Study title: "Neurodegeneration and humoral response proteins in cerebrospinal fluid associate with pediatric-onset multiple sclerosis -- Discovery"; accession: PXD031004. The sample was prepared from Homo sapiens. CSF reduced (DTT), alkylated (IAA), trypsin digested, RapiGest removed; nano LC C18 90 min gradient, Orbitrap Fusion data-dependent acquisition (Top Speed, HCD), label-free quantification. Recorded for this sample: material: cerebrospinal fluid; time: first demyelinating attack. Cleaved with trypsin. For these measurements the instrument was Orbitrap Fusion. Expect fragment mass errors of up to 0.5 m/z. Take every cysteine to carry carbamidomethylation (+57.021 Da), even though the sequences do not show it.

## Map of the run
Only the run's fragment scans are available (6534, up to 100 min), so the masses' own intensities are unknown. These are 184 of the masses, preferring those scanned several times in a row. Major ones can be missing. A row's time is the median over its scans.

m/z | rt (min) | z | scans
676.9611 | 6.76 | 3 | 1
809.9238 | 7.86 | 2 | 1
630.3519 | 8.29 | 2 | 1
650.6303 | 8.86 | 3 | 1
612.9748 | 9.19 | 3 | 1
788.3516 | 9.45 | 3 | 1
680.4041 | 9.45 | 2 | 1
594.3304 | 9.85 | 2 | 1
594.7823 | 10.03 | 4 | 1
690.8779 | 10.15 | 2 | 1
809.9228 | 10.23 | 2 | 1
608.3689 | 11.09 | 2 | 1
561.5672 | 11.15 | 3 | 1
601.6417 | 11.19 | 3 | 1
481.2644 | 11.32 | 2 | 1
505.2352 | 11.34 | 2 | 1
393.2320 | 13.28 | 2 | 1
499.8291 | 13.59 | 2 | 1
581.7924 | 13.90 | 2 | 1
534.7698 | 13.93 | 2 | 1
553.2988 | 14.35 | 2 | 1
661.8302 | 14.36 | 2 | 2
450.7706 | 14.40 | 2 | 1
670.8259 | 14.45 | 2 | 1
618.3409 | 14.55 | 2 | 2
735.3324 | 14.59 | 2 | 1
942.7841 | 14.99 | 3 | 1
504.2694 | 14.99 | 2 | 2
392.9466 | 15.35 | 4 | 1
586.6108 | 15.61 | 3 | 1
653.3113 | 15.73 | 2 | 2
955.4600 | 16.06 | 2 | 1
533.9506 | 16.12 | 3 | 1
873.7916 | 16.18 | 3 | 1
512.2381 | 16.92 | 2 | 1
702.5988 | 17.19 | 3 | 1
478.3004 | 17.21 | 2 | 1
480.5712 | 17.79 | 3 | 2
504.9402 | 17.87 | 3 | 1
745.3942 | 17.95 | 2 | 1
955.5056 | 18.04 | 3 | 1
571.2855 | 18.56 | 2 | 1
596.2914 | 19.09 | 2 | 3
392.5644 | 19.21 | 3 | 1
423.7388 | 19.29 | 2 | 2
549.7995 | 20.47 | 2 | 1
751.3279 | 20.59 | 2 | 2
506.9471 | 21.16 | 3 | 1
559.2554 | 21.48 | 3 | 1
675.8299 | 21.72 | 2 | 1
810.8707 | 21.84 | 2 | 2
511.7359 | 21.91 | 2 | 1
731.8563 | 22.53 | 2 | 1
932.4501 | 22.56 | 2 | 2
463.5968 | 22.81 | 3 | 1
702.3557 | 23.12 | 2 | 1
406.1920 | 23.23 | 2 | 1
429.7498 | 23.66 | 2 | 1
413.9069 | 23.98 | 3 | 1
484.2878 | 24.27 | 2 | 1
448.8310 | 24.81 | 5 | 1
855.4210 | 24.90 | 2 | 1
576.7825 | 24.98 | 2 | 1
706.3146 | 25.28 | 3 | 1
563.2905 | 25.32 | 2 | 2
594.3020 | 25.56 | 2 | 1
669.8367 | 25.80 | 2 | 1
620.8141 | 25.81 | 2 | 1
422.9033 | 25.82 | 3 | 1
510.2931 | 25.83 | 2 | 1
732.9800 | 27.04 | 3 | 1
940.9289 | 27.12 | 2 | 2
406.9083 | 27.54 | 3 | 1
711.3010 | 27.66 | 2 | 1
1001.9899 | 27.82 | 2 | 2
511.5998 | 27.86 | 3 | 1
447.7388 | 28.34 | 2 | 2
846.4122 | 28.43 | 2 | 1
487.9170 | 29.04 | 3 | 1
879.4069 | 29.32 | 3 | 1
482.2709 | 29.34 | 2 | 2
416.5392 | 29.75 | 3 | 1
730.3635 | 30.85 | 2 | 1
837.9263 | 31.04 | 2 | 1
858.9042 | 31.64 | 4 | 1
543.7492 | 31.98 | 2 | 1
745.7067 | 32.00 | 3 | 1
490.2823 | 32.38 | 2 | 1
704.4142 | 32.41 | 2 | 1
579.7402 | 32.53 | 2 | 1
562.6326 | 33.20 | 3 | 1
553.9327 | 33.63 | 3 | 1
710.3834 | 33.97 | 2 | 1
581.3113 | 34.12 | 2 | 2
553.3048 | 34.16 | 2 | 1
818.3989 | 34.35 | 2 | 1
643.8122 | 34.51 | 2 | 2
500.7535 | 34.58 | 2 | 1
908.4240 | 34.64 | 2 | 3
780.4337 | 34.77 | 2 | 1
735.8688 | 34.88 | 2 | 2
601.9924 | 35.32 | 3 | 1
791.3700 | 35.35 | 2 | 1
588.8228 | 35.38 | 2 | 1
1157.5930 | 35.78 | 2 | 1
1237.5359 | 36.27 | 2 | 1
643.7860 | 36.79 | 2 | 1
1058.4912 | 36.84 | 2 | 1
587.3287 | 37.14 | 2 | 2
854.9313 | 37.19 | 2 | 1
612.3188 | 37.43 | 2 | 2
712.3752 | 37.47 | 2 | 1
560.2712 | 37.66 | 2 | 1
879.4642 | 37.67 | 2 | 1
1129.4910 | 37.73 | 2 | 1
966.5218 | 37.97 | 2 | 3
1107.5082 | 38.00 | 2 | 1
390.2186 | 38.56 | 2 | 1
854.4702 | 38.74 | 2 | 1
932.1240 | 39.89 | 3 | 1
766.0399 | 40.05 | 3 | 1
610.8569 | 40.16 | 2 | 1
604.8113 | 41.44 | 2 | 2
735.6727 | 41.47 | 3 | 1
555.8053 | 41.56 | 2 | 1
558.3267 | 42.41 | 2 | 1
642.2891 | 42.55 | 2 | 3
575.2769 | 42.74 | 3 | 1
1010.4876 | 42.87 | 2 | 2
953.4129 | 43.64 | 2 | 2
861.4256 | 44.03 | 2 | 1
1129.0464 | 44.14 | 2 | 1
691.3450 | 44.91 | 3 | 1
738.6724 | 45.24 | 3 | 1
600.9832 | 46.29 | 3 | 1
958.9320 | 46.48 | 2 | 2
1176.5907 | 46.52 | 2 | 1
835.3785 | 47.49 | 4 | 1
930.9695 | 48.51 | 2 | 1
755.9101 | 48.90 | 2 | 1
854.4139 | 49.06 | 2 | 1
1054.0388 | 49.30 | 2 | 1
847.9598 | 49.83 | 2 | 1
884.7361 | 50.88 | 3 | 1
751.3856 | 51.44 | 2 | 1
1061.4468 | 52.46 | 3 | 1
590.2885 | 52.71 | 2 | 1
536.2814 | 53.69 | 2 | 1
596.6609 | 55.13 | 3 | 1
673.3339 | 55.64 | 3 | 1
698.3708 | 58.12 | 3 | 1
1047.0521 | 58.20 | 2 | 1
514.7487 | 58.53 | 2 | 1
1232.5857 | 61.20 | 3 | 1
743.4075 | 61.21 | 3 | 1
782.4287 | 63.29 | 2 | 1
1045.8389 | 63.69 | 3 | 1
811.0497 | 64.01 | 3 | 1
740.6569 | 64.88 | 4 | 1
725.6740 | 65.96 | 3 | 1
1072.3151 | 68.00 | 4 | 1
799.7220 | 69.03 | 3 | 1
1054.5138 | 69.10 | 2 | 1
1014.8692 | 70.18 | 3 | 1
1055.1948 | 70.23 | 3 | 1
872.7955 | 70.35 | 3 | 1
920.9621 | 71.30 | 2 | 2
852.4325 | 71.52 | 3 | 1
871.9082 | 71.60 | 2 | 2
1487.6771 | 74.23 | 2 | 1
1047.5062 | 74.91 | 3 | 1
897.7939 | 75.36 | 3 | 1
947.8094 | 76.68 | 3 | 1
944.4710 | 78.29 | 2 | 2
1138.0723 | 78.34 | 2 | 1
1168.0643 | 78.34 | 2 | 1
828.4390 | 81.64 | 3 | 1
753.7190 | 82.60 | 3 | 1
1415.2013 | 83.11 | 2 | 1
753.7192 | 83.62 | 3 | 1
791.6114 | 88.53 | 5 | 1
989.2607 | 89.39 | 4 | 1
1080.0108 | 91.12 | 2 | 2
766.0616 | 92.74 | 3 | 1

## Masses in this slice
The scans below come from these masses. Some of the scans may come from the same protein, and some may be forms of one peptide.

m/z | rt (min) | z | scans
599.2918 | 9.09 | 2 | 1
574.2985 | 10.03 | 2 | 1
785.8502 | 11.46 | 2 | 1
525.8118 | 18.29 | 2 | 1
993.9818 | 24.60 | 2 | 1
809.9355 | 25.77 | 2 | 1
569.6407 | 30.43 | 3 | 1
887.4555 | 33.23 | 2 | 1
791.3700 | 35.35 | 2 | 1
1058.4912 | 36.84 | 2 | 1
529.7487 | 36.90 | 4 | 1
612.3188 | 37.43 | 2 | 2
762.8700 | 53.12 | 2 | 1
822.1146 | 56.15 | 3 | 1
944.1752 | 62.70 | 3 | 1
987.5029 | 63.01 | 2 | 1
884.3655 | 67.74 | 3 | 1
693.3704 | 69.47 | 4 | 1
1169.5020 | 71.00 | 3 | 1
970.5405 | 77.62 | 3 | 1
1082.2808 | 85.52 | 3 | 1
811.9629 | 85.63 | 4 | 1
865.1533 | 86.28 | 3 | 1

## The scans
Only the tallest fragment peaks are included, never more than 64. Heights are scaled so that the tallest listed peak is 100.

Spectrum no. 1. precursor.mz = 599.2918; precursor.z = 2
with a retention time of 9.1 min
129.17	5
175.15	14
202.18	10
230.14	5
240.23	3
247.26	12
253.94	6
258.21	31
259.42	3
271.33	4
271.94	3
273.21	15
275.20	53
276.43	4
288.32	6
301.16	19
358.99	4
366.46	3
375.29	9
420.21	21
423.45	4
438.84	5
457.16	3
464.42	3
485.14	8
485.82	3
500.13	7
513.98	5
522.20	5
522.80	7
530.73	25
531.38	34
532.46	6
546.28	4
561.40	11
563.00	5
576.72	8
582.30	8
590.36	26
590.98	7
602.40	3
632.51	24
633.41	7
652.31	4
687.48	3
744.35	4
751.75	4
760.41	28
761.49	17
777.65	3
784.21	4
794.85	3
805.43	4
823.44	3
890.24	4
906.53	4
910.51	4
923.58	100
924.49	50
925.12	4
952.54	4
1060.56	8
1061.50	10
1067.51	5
Candidates:
1. HHYQAGESLR - 99%
Matched peaks:
y8: 923.58
b2: 275.20
y8 isotope: 924.49
y7: 760.41
precursor-18^2+: 590.36
y9^2+: 530.73
y6: 632.51
b3-18: 420.21
y7 isotope: 761.49
y1: 175.15
a2: 247.26
y5: 561.40
y3: 375.29
y9: 1060.56
y6 isotope: 633.41
y2: 288.32
y2-17: 271.33
b7-18: 805.43
b8: 910.51
y8-17: 906.53
b7: 823.44

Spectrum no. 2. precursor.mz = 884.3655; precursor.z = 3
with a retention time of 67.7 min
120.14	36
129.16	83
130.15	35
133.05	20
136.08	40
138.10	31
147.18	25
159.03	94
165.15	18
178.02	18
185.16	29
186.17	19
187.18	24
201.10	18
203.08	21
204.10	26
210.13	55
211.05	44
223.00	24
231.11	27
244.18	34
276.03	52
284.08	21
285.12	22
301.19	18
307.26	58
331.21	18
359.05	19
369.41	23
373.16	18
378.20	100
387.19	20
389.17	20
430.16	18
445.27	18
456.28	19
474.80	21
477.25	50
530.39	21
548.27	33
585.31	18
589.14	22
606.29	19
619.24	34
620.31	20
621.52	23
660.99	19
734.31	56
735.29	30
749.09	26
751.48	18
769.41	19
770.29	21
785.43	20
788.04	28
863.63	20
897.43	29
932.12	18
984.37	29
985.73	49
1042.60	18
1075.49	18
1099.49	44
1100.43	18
Candidates:
1. FQGEWGTICDDGWDSYDAAVACK - 99%
Matched peaks:
y3: 378.20
immonium W: 159.03
y1-18: 129.16
y2: 307.26
y7: 734.31
b2: 276.03
y4: 477.25
y10: 1099.49
immonium Y: 136.08
immonium F: 120.14
y6: 619.24
y5: 548.27
y7 isotope: 735.29
y9: 984.37
y8: 897.43
y1: 147.18
y10 isotope: 1100.43

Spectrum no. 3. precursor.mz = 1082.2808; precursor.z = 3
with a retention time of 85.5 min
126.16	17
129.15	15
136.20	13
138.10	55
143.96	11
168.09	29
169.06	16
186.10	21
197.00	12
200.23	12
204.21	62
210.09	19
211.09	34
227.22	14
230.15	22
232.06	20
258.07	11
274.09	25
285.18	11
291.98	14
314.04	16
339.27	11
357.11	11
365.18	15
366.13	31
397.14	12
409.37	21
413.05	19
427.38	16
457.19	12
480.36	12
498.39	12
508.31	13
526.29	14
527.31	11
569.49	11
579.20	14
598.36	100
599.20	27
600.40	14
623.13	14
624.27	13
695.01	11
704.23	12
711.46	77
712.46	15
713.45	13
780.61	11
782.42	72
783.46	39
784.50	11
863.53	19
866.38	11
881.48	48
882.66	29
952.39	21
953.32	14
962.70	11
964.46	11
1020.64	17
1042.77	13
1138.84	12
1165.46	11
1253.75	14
Candidates:
1. LLVTVAGQVVSLAQGQQVTVDGEAVALPVAVGR - 90%
Matched peaks:
y6: 598.36
y7: 711.46
y8 or b8: 782.42
y9 or b9: 881.48
y6 isotope: 599.20
y10: 952.39
y2: 232.06
y9-18 or b9-18: 863.53
b4: 427.38
y7 isotope: 712.46
b2: 227.22
y10 isotope: 953.32
b5: 526.29
y13: 1253.75
b5-18: 508.31

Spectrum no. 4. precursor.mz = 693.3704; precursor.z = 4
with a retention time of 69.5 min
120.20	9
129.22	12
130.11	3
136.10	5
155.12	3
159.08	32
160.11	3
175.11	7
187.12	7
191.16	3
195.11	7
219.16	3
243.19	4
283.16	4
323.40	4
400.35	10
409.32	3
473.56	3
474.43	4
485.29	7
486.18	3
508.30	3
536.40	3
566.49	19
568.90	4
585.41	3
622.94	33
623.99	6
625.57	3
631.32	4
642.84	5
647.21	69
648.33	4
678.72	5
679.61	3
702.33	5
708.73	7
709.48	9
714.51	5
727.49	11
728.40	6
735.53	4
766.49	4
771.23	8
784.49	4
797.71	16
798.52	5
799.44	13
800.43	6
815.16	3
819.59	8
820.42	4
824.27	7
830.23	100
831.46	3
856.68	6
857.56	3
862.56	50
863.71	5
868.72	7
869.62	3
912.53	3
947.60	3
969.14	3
Candidates:
1. SVPPFLRTHGFDGLDLAWLYPGRR - 99%
Matched peaks:
y21^3+: 830.23
y22^3+: 862.56
immonium W: 159.08
y9^2+: 566.49
y20^3+ or b7: 797.71
immonium F: 120.20
y4: 485.29
y1: 175.11
b2: 187.12
immonium Y: 136.10
y13^2+: 766.49
y4 isotope: 486.18
y7: 947.60
b17^2+: 912.53

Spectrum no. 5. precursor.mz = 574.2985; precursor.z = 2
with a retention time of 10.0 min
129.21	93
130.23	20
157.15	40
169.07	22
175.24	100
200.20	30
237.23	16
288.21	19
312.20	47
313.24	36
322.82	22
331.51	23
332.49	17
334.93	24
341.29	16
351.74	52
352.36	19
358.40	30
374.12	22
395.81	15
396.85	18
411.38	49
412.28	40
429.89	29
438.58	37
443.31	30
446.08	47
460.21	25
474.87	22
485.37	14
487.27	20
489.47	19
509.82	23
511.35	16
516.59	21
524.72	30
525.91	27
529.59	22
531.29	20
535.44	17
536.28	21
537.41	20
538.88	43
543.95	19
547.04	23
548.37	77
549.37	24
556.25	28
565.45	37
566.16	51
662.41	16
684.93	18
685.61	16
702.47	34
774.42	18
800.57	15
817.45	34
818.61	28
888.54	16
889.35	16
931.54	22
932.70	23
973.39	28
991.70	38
Candidates:
1. AKMDLEERR - 99%
Matched peaks:
y1: 175.24
y5^2+: 351.74
precursor-17^2+: 566.16
y8^2+: 538.88
y1-18: 157.15
precursor-18^2+: 565.45
y5: 702.47
y6: 817.45
y3-17: 443.31
b2: 200.20
b8: 973.39
y3: 460.21
y7^2+: 474.87

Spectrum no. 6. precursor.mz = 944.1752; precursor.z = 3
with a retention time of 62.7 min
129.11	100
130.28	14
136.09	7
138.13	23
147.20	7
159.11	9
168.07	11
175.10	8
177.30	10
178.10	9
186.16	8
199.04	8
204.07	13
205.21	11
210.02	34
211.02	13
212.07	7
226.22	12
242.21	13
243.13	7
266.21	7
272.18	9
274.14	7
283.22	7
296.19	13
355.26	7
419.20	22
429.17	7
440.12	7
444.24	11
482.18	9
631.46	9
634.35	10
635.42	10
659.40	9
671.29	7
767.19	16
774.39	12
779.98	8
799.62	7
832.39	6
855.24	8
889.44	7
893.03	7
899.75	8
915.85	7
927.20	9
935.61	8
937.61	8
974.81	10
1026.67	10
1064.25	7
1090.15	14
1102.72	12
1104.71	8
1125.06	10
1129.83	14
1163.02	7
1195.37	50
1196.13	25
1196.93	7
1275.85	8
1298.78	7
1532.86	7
Candidates:
1. LSLKPTLTEESVKESAEVEEIVFPR - 90%
Matched peaks:
y21^2+: 1195.37
y3^2+: 210.02
y3: 419.20
y13^2+: 767.19
b3-18: 296.19
y5: 631.46
y2: 272.18
y11: 1275.85
y1: 175.10
y7: 889.44
y13: 1532.86
b12: 1298.78

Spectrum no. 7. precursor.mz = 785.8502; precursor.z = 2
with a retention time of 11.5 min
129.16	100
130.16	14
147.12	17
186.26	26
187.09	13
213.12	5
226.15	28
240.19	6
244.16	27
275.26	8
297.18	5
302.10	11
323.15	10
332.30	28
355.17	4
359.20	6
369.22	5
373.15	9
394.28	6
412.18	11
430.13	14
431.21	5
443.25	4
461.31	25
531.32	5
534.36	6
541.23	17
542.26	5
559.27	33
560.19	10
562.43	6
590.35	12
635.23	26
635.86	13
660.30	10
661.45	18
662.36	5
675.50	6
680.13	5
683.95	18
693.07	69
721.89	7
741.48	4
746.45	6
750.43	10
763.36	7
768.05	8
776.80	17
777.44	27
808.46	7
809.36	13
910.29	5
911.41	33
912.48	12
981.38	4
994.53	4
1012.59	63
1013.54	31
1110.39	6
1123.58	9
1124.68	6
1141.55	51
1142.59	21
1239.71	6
Candidates:
1. VDSDCEGFVTWQK - 90%
Matched peaks:
y1-18: 129.16
b5-18: 559.27
y10^2+: 635.23
y3: 461.31
y5: 661.45
precursor-18^2+: 776.80
y1: 147.12
b3: 302.10
b5-18 isotope: 560.19
y2: 275.26
y6: 808.46
b7: 763.36
y4: 562.43
b10: 1110.39
b8: 910.29
y5 isotope: 662.36
y8: 994.53
y3-18: 443.25
a9: 981.38

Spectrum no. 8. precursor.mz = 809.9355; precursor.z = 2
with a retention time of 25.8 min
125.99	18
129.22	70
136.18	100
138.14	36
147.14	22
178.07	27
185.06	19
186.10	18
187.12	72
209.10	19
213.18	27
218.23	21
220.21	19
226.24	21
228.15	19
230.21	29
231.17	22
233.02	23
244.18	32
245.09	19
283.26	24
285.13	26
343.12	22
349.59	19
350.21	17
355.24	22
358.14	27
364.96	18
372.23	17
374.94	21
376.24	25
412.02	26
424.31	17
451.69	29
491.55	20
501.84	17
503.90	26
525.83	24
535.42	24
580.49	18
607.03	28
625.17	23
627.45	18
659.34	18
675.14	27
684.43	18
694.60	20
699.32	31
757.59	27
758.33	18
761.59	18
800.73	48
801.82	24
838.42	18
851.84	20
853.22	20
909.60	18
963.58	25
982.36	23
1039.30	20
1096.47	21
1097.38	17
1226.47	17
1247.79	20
Candidates:
1. DKQHFTTLIKEMK - 99%
Matched peaks:
y1-18: 129.22
precursor-18^2+: 800.73
b2: 244.18
b6: 757.59
y8: 963.58
y4: 535.42
b3-17: 355.24
y1: 147.14
b2-18: 226.24
y10: 1247.79
y6: 761.59
b3: 372.23

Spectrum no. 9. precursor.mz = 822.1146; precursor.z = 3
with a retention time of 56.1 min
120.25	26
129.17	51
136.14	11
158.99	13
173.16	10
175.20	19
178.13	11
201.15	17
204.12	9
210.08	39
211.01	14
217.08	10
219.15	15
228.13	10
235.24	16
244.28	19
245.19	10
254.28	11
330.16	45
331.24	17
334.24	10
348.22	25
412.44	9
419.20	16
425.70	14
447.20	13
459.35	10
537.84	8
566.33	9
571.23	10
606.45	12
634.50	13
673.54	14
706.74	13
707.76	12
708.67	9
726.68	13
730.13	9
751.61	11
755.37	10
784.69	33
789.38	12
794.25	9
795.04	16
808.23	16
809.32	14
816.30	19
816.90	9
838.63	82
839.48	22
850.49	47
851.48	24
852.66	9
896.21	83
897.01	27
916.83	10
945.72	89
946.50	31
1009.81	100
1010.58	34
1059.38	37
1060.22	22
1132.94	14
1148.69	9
Candidates:
1. LSFVKVDSHFRQGIPFFGQVR - 99%
Matched peaks:
y17^2+: 1009.81
y16^2+: 945.72
y15^2+: 896.21
y14^2+: 838.63
y7: 850.49
b3-18: 330.16
y18^2+: 1059.38
y20^3+: 784.69
immonium F: 120.25
b3: 348.22
y7 isotope: 851.48
y1: 175.20
precursor-18^3+: 816.30
b2: 201.15
b14^2+: 808.23
y13^2+: 795.04
y19^2+: 1132.94
y17^3+: 673.54
b4: 447.20
y18^3+: 706.74
y12^2+: 726.68
b7: 789.38
y5: 606.45
b13^2+: 751.61
a2: 173.16
y4: 459.35
y10: 1148.69

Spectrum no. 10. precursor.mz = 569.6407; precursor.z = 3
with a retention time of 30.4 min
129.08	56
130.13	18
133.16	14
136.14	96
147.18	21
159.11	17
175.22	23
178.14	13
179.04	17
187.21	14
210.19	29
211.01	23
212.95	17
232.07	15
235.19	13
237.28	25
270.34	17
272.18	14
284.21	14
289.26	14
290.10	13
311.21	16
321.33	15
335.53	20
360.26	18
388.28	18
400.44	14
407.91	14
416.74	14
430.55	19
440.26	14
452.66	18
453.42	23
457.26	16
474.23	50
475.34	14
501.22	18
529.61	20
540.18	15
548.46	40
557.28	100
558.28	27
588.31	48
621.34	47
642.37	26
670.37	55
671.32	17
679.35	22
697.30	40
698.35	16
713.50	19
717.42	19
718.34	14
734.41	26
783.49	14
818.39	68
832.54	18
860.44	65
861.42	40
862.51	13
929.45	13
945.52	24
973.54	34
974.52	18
Candidates:
1. IRYYTYLIM(ox)NKGR - 99%
Matched peaks:
immonium Y: 136.14
b6: 860.44
y4: 474.23
y5: 621.34
b5: 697.30
b6 isotope: 861.42
b7: 973.54
y6: 734.41
y1: 175.22
b5-18: 679.35
y6-17: 717.42
b7 isotope: 974.52
y3: 360.26
b2: 270.34
b5 isotope: 698.35
y5^2+: 311.21
y4-17: 457.26
y2: 232.07
y4 isotope: 475.34

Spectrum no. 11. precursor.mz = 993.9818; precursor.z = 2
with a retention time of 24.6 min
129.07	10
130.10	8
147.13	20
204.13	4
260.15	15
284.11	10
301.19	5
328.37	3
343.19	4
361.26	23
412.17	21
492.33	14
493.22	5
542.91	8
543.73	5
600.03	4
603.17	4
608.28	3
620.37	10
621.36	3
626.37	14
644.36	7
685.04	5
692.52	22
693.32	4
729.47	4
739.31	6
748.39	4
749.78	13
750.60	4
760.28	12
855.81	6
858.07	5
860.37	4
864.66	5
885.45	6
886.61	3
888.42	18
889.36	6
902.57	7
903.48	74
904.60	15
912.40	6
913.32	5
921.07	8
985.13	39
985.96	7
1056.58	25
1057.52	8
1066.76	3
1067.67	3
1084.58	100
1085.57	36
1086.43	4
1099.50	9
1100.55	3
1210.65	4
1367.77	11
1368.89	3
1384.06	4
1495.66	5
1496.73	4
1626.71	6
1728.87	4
Candidates:
1. SGQSEDRQPVPGQ(deam)QMTLK - 80%
2. SGQSEDRQPVPGQQ(deam)MTLK - 10%
Matched peaks (best match):
b10: 1084.58
y8: 903.48
precursor-18^2+: 985.13
b10 isotope: 1085.57
a10: 1056.58
y3: 361.26
y12^2+: 692.52
y1: 147.13
b8: 888.42
y2: 260.15
y8 isotope: 904.60
y4: 492.33
b7: 760.28
b13: 1367.77
y1-18: 129.07
y5: 620.37
y10: 1099.50
b10^2+: 542.91
b17^2+: 921.07
b15: 1626.71
b8 isotope: 889.36
y8-18: 885.45
b14: 1495.66
y15^2+: 858.07
y4 isotope: 493.22
b14 isotope: 1496.73
a8: 860.37
y8-18 isotope: 886.61
b13 isotope: 1368.89
y5 isotope: 621.36
y10 isotope: 1100.55

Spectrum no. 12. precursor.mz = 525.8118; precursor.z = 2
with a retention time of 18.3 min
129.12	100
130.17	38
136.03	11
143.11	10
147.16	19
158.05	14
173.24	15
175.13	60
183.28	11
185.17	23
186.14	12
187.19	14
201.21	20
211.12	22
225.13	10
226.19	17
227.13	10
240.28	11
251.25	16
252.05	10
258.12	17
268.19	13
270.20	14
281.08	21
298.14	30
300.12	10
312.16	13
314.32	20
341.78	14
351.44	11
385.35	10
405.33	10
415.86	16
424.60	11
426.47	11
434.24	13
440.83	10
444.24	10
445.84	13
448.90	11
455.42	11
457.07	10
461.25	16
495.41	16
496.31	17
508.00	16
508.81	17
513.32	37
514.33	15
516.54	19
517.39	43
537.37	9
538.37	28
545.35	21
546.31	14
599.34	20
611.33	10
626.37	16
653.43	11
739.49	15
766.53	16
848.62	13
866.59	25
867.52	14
Candidates:
1. QRIDLLHR - 99%
Matched peaks:
y1: 175.13
b4: 513.32
y4: 538.37
b4-17: 496.31
b5: 626.37
y6: 766.53
b6: 739.49
b4 isotope: 514.33
b2-17: 268.19
y2: 312.16
y5: 653.43

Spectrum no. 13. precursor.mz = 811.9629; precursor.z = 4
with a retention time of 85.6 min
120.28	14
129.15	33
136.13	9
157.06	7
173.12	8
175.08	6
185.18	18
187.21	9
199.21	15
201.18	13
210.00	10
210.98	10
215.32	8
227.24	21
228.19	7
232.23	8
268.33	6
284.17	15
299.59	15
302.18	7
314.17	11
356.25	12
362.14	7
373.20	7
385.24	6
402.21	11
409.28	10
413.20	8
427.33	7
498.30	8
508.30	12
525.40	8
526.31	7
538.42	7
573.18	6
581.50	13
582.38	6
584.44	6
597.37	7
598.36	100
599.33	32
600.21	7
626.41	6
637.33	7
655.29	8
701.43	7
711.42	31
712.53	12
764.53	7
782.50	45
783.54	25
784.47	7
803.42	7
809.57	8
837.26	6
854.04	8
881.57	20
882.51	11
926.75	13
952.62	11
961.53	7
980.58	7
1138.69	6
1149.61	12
The same neutral mass as scan 3, in a different charge state and at about the same time. Shared peaks include scan 3's b2, b4, y2, y6, y7 and y10.
Candidates:
1. LLVTVAGQVVSLAQGQQVTVDGEAVALPVAVGR - 90%
Matched peaks:
y6: 598.36
y8 or b8: 782.50
y6 isotope: 599.33
y7: 711.42
b2: 227.24
y9 or b9: 881.57
a2: 199.21
y7^2+: 356.25
y7 isotope: 712.53
b5-18: 508.30
y10: 952.62
y4: 402.21
y3-17: 314.17
b4-18: 409.28
y2: 232.23
b4: 427.33
b10: 980.58
b6: 597.37
y12: 1138.69
y4-17: 385.24
y1: 175.08

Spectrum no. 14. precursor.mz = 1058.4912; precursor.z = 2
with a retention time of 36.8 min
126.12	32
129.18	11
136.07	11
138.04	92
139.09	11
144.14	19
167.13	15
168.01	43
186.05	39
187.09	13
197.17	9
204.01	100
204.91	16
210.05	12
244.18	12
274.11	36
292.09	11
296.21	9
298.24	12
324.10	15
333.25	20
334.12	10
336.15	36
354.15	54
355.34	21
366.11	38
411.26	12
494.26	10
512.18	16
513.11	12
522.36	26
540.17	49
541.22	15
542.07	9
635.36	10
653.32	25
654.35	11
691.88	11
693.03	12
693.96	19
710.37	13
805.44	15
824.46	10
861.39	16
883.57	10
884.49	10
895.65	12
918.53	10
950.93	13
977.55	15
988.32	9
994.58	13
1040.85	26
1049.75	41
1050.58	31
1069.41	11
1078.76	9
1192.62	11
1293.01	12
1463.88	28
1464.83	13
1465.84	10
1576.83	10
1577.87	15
Candidates:
1. ESHWIGLTDSERENEWK - 99%
Matched peaks:
b3: 354.15
b4: 540.17
precursor-18^2+: 1049.75
b3-18: 336.15
b4-18: 522.36
b5: 653.32
y2: 333.25
a4: 512.18
y6: 861.39
b4 isotope: 541.22
b7-18: 805.44
y15^2+: 950.93
b6: 710.37
y1-18: 129.18
y9: 1192.62
b5 isotope: 654.35
b5-18: 635.36
y13: 1576.83

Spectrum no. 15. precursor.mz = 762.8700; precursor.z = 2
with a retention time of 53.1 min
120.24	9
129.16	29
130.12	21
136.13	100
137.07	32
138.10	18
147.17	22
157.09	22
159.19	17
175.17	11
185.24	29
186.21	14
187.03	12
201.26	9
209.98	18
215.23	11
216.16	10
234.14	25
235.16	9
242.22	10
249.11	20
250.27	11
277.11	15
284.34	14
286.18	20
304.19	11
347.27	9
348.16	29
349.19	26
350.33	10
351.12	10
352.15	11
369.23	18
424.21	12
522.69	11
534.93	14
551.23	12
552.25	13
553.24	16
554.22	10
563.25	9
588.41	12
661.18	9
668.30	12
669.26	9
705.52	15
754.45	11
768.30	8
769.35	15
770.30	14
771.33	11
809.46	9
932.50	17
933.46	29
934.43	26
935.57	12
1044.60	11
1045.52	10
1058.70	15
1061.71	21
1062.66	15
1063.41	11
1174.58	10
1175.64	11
Candidates:
1. GFGSGSPGNSSKDLSK - 90%
Matched peaks:
y1-18: 129.16
y2 or a3: 234.14
y1: 147.17
y3: 347.27
immonium F: 120.24

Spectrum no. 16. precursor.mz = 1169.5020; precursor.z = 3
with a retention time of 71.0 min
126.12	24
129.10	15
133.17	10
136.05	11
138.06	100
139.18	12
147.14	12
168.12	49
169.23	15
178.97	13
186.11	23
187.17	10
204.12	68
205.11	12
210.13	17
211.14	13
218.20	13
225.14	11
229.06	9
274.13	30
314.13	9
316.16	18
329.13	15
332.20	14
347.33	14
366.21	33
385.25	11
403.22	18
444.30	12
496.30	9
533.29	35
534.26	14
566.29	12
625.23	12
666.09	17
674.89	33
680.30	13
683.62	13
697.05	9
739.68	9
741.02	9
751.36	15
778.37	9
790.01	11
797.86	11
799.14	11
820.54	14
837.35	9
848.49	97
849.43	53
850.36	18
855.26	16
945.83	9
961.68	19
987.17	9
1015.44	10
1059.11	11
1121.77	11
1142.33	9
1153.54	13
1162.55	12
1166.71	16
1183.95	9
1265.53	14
Candidates:
1. RYDMMGTCSYTMVELCSEDDTLPAFSVEAK - 99%
Matched peaks:
y8: 848.49
y8 isotope: 849.43
y5: 533.29
y9: 961.68
y7: 751.36
a1 or y1-18: 129.10
b10: 1265.53
y5 isotope: 534.26
y3: 347.33
y6 or b5-17: 680.30
y2: 218.20
b4: 566.29
y1: 147.14
immonium Y: 136.05
y20^2+: 1121.77
b8: 1015.44
b7-18: 837.35

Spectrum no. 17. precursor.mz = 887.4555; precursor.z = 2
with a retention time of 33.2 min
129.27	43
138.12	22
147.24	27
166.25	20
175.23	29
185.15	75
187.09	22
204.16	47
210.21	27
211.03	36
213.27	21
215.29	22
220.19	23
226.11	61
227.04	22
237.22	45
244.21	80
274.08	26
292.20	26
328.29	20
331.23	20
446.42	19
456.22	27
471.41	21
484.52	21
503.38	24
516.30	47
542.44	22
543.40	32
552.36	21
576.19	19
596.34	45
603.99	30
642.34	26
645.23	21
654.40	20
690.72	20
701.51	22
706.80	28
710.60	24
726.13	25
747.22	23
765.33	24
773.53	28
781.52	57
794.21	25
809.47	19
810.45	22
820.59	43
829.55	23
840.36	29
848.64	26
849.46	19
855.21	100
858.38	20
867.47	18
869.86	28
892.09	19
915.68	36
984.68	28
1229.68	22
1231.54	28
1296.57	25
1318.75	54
Candidates:
1. LVDKSTELNEEPLMR - 99%
Matched peaks:
a2: 185.15
y13^2+: 781.52
y11: 1318.75
y4: 516.30
b5: 543.40
y1: 175.23
b7: 773.53
y10: 1231.54
b4: 456.22
y5: 645.23
b2: 213.27
b3: 328.29

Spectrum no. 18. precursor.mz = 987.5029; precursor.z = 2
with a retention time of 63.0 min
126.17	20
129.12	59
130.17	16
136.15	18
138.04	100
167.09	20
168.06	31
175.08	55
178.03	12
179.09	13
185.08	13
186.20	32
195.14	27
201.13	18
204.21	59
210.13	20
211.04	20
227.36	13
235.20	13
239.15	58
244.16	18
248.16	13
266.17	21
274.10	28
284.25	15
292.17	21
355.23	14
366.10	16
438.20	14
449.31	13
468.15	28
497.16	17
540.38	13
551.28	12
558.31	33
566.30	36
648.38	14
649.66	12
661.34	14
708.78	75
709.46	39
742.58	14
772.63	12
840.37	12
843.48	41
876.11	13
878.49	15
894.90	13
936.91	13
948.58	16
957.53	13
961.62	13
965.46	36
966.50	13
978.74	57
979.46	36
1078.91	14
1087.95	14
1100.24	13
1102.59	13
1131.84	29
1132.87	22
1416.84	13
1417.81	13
Candidates:
1. THGFDGLDLAWLYPGRR - 90%
Matched peaks:
y12^2+: 708.78
b2: 239.15
precursor-18^2+: 978.74
y1: 175.08
b8: 843.48
precursor-17^2+: 979.46
y9^2+: 566.30
b5: 558.31
y9: 1131.84
y9 isotope: 1132.87
immonium Y: 136.15
y5: 648.38
b5-18: 540.38
y12: 1416.84
y12 isotope: 1417.81

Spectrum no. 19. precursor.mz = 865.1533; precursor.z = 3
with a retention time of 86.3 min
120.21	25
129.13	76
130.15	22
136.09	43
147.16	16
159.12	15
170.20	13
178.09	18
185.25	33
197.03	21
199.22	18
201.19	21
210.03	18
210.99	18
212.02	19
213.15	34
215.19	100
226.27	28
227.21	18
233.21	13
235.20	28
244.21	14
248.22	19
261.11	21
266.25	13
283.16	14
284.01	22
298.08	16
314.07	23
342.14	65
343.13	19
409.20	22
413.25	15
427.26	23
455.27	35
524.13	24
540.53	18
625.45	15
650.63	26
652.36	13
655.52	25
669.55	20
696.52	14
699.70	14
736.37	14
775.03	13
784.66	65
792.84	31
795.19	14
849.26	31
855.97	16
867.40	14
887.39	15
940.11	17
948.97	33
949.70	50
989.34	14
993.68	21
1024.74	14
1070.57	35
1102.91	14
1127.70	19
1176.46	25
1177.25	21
Candidates:
1. EIPDEISILLLGVAHFKGQWVTK - 99%
Matched peaks:
a2: 215.19
y1-18: 129.13
y21^3+: 784.66
b4: 455.27
y19^2+: 1070.57
y17^2+: 948.97
y15^2+: 849.26
y14^2+: 792.84
y21^2+: 1176.46
immonium F: 120.21
a4: 427.26
y8: 993.68
y20^2+: 1127.70
y2: 248.22
y1: 147.16
immonium W: 159.12
y13^2+: 736.37

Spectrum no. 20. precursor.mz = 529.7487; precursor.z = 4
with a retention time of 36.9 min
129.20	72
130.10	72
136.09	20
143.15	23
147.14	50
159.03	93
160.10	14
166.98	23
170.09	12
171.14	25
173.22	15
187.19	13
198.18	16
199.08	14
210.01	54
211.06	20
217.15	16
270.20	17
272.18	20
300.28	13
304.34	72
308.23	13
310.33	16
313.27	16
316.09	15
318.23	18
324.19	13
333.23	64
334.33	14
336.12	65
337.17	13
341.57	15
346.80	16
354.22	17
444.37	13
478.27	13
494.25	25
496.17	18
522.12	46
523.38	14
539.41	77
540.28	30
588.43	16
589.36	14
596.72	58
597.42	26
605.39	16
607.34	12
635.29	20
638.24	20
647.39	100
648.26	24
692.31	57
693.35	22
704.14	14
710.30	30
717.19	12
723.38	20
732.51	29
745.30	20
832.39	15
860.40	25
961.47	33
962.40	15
The same neutral mass as scan 14, in a different charge state and at about the same time. Recurring here: that scan's b3, b6 and y2.
Candidates:
1. ESHWIGLTDSERENEWK - 99%
Matched peaks:
y10^2+: 647.39
immonium W: 159.03
y8^2+: 539.41
y1-18: 129.20
b3-18: 336.12
y2: 333.23
y9^2+: 596.72
b6-18: 692.31
y1: 147.14
b6: 710.30
y12^2+: 732.51
b6-18 isotope: 693.35
b5-18: 635.29
b3: 354.22
b2: 217.15
y11^2+: 704.14

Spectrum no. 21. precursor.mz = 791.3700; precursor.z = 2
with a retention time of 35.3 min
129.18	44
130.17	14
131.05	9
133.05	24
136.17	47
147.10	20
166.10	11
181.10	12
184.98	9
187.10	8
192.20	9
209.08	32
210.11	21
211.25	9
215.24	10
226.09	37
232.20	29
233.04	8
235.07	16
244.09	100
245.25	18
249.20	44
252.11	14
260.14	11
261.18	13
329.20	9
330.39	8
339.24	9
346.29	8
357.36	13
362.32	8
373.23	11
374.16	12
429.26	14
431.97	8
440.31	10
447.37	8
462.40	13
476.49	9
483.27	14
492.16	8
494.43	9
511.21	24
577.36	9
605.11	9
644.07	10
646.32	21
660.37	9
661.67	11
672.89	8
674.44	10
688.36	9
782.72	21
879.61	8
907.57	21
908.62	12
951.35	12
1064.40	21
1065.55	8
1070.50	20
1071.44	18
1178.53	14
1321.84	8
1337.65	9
Candidates:
1. ENCNGKM(ox)ATLSVGGK - 90%
2. CVNHYGGYLCLPK as its M+1 isotope - 5%
Matched peaks (best match):
b2: 244.09
y1-18: 129.18
b2-18: 226.09
y1: 147.10
y12: 1178.53
y5-18: 429.26
y3: 261.18
y9^2+: 440.31
y5: 447.37
y2-17: 187.10

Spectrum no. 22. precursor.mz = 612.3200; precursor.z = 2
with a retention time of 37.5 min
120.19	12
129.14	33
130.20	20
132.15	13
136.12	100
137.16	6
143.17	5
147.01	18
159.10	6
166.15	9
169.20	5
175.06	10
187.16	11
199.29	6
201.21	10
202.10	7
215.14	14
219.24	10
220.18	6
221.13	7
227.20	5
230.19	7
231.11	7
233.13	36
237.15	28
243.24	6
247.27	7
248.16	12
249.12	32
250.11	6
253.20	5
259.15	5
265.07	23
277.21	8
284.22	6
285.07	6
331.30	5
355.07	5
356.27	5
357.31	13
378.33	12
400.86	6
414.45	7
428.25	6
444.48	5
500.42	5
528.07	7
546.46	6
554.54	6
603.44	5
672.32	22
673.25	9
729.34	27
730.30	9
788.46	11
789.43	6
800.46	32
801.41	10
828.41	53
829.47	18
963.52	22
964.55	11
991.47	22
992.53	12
Candidates:
1. MTYVGVGANRR - 99%
Matched peaks:
immonium Y: 136.12
y8: 828.41
b2: 233.13
y7: 729.34
y6: 672.32
y9: 991.47
y8 isotope: 829.47
b2-18: 215.14
y9 isotope: 992.53
y1: 175.06
y7 isotope: 730.30
y6 isotope: 673.25
y3-17: 428.25
precursor-18^2+: 603.44
y2: 331.30

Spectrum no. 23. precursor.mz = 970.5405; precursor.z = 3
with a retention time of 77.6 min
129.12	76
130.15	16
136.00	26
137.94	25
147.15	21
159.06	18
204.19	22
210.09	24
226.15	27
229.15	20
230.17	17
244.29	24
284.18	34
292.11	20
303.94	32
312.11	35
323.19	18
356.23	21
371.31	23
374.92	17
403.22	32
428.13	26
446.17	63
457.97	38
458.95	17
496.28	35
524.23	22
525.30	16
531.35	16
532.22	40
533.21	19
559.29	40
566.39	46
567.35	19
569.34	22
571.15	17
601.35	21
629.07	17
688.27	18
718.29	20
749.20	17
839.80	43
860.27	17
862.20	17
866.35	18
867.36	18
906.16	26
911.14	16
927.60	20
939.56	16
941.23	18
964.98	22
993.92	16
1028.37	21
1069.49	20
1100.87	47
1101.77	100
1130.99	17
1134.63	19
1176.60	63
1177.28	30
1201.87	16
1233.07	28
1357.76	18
Candidates:
1. STKEIPDEISILLLGVAHFKGQWVTK - 90%
Matched peaks:
y1-18: 129.12
y21^2+: 1176.60
b4: 446.17
b5: 559.29
y22^2+: 1233.07
b4-18: 428.13
y1: 147.15
y10^2+: 601.35
y6: 718.29
y12: 1357.76
immonium W: 159.06
y10: 1201.87

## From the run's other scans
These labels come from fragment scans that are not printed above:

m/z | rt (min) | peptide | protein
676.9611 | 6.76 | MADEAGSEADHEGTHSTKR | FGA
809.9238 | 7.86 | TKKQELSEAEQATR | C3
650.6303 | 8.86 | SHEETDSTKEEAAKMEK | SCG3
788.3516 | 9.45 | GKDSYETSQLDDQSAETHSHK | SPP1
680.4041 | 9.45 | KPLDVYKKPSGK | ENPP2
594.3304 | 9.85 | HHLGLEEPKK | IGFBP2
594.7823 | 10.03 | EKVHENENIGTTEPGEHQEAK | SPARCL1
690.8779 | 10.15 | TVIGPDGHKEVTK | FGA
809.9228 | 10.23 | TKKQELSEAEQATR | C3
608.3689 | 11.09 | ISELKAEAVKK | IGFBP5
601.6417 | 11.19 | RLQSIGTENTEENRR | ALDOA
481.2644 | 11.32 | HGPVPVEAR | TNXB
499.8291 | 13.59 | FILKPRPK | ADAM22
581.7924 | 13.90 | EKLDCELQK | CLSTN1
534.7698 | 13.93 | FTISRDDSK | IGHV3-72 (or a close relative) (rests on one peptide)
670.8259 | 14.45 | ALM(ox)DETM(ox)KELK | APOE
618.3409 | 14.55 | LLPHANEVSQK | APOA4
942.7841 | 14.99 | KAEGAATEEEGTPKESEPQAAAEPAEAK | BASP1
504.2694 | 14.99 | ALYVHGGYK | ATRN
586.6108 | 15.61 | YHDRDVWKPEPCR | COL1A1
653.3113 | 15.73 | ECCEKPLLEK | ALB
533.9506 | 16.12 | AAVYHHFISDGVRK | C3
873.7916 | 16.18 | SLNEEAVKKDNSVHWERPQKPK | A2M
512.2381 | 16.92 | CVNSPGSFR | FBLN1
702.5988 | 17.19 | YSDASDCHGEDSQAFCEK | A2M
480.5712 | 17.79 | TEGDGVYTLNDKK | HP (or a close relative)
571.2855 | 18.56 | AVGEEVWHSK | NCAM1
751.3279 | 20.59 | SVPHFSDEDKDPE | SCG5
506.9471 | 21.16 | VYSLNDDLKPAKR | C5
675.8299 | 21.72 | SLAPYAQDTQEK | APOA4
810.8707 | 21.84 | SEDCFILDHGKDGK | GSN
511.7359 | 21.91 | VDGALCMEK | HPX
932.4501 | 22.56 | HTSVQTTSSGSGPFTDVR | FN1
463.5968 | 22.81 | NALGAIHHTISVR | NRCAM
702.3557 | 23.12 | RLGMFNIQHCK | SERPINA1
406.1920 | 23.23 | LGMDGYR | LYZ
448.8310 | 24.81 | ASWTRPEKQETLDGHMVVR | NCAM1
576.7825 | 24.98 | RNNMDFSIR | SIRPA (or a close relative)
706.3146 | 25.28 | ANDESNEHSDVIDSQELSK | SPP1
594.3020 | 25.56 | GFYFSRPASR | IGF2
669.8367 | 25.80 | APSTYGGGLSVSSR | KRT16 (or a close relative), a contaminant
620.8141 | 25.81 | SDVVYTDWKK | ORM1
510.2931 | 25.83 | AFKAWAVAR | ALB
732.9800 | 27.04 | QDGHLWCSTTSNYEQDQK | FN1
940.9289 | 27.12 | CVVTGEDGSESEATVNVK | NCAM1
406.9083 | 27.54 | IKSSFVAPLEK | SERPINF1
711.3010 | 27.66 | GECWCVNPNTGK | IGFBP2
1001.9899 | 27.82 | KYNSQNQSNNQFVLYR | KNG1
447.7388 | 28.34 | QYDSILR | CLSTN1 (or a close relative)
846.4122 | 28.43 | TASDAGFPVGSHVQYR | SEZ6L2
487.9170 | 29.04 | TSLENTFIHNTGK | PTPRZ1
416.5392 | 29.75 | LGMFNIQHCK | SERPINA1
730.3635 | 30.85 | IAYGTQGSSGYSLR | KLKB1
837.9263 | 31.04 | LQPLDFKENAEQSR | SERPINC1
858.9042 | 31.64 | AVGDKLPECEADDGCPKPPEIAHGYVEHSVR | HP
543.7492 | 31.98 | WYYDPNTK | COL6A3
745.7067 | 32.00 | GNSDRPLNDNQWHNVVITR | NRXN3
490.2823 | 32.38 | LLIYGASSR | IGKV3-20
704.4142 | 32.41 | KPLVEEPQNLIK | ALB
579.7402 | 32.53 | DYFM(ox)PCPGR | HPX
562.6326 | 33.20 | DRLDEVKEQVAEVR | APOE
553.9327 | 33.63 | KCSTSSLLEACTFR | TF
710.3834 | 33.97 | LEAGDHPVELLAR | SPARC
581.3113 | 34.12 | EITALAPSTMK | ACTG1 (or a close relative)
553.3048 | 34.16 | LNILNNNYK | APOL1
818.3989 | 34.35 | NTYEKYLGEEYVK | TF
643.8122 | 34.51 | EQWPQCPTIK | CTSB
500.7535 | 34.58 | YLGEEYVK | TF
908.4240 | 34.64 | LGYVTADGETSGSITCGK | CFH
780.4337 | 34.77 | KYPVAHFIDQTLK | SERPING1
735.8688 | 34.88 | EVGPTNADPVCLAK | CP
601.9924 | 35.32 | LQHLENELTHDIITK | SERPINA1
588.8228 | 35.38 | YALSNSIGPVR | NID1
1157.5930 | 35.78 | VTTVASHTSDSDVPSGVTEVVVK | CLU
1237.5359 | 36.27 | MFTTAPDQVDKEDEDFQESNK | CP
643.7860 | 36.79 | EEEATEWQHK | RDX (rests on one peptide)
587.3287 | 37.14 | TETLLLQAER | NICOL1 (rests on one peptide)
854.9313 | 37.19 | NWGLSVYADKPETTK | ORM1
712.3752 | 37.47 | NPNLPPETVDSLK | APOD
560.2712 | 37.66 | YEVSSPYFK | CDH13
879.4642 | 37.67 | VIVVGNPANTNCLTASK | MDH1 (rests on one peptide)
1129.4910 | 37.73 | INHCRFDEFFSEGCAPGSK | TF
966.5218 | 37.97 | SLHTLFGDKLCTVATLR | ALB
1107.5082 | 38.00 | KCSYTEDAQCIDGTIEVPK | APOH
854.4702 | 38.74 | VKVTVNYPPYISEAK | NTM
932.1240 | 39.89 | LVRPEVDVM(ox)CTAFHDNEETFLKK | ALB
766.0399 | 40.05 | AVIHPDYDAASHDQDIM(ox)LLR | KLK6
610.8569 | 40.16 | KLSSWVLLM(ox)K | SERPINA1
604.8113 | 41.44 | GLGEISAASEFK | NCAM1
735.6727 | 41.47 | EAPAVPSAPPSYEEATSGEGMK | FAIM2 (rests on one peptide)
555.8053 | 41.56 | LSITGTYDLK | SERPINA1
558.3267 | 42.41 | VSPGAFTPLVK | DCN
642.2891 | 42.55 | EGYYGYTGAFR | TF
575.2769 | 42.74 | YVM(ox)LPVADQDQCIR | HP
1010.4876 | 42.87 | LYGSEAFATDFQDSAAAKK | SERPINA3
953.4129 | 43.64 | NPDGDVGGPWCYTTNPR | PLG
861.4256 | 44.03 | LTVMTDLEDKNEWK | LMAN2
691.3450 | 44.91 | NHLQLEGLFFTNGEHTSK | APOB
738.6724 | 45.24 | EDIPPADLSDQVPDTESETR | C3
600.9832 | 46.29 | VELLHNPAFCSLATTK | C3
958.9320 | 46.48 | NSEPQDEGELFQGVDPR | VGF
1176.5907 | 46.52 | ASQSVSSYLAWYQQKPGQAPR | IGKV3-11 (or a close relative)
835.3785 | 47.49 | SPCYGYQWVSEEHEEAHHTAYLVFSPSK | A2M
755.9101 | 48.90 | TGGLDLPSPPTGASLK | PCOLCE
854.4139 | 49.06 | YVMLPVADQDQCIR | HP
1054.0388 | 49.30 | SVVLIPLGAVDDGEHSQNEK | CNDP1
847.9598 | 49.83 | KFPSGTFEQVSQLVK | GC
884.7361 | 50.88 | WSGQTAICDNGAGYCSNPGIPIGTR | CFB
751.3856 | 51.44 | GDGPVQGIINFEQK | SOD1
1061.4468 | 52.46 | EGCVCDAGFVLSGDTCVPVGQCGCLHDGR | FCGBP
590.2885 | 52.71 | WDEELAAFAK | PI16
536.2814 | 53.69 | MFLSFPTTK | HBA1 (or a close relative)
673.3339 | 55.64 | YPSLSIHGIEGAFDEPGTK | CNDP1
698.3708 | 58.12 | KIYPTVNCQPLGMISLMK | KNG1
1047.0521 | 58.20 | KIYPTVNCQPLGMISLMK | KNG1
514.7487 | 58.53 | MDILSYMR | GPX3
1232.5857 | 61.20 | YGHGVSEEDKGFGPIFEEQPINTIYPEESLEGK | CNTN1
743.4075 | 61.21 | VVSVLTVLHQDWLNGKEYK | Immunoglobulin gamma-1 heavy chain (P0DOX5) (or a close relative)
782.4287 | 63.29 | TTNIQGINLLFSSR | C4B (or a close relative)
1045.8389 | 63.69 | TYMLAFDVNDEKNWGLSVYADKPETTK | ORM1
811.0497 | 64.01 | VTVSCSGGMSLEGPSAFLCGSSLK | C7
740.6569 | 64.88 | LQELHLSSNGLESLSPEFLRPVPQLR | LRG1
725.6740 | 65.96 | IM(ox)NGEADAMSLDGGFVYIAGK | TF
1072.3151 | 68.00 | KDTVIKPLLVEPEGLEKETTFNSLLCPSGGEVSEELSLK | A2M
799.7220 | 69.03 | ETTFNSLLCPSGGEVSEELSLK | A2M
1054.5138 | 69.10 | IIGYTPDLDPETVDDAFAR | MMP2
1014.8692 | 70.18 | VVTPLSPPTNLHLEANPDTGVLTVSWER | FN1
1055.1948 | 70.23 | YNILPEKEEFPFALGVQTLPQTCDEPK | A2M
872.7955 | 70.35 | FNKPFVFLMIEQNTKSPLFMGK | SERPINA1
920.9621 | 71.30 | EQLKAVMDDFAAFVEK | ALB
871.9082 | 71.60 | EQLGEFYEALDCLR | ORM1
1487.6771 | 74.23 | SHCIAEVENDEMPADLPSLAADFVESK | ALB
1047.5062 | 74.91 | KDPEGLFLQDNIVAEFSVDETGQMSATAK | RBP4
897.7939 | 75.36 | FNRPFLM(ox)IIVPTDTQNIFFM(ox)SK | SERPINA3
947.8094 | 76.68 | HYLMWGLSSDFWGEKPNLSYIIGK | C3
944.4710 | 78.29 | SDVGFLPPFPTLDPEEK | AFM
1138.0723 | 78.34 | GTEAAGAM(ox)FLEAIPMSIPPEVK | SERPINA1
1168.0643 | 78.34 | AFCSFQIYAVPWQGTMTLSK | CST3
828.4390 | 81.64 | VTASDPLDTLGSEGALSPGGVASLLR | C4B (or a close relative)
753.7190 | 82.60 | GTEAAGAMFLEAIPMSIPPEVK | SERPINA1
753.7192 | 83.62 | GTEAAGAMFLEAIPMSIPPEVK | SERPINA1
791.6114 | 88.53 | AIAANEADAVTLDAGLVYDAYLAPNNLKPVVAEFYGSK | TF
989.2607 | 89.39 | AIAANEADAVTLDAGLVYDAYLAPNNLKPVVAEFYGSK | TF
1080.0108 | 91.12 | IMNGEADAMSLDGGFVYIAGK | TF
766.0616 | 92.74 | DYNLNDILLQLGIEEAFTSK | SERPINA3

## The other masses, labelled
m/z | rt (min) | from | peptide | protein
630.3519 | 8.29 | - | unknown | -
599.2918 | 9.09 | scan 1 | HHYQAGESLR | SEZ6L2
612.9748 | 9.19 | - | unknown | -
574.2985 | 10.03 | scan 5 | AKMDLEERR | APLP1
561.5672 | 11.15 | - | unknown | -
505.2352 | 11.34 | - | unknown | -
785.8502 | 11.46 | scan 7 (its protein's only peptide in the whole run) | VDSDCEGFVTWQK | EFCAB8 (rests on one peptide)
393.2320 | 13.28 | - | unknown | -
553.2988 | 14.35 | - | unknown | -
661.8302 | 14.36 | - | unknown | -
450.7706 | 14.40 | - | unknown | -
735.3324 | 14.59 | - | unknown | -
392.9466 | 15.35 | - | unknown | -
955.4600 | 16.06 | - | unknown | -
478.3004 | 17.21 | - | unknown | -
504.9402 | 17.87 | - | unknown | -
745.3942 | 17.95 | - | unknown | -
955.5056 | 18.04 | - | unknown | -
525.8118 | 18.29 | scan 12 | QRIDLLHR | DAG1
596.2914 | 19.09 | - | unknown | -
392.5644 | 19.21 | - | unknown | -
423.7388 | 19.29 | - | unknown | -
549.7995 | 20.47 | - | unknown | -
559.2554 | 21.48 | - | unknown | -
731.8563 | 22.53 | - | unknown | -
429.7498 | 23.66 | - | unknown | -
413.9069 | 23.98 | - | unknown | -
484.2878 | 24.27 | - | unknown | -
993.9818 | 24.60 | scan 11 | SGQSEDRQPVPGQ(deam)QMTLK (site uncertain) | C3
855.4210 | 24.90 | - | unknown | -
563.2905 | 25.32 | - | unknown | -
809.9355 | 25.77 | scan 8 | DKQHFTTLIKEMK | CHI3L1
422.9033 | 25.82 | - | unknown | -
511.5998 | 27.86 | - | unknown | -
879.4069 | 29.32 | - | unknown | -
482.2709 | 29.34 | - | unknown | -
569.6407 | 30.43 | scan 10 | IRYYTYLIM(ox)NKGR | C3
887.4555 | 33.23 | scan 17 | LVDKSTELNEEPLMR | COL6A3
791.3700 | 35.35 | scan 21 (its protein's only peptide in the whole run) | ENCNGKM(ox)ATLSVGGK | MRPL3 (rests on one peptide)
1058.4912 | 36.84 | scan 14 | ESHWIGLTDSERENEWK | COLEC12
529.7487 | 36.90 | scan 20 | ESHWIGLTDSERENEWK | COLEC12
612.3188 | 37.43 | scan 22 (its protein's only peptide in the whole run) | MTYVGVGANRR | ALS2 (rests on one peptide)
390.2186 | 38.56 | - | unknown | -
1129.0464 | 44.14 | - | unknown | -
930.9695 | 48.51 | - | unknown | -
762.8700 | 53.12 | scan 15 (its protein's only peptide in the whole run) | GFGSGSPGNSSKDLSK | KRT28 (or a close relative), a contaminant (rests on one peptide)
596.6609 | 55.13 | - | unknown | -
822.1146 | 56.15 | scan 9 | LSFVKVDSHFRQGIPFFGQVR | A2M
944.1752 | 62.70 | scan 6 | LSLKPTLTEESVKESAEVEEIVFPR | CDH2
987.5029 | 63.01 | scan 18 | THGFDGLDLAWLYPGRR | CHI3L1
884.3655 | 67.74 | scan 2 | FQGEWGTICDDGWDSYDAAVACK | CD163
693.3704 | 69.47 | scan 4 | SVPPFLRTHGFDGLDLAWLYPGRR | CHI3L1
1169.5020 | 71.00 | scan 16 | RYDMMGTCSYTMVELCSEDDTLPAFSVEAK | FCGBP
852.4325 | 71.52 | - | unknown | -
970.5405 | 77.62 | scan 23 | STKEIPDEISILLLGVAHFKGQWVTK | SERPINF1
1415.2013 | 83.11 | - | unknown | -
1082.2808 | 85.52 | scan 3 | LLVTVAGQVVSLAQGQQVTVDGEAVALPVAVGR | FCGBP
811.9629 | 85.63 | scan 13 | LLVTVAGQVVSLAQGQQVTVDGEAVALPVAVGR | FCGBP
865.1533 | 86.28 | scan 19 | EIPDEISILLLGVAHFKGQWVTK | SERPINF1

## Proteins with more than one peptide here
- Scans 3, 13 and 16: 2 peptides of IgGFc-binding protein (FCGBP, Q9Y6R7). These scans cover residues 487-516 and 4910-4942 of its 5405 residues.
- Scans 4, 8 and 18: 3 peptides of Chitinase-3-like protein 1 (CHI3L1, P36222). These scans cover residues 122-158 of its 383 residues.
- Scans 10 and 11: 2 peptides of Complement C3 (C3, P01024). These scans cover residues 487-499 and 567-584 of its 1663 residues.
- Scans 19 and 23: 2 peptides of Pigment epithelium-derived factor (SERPINF1, P36955). These scans cover residues 195-220 of its 418 residues.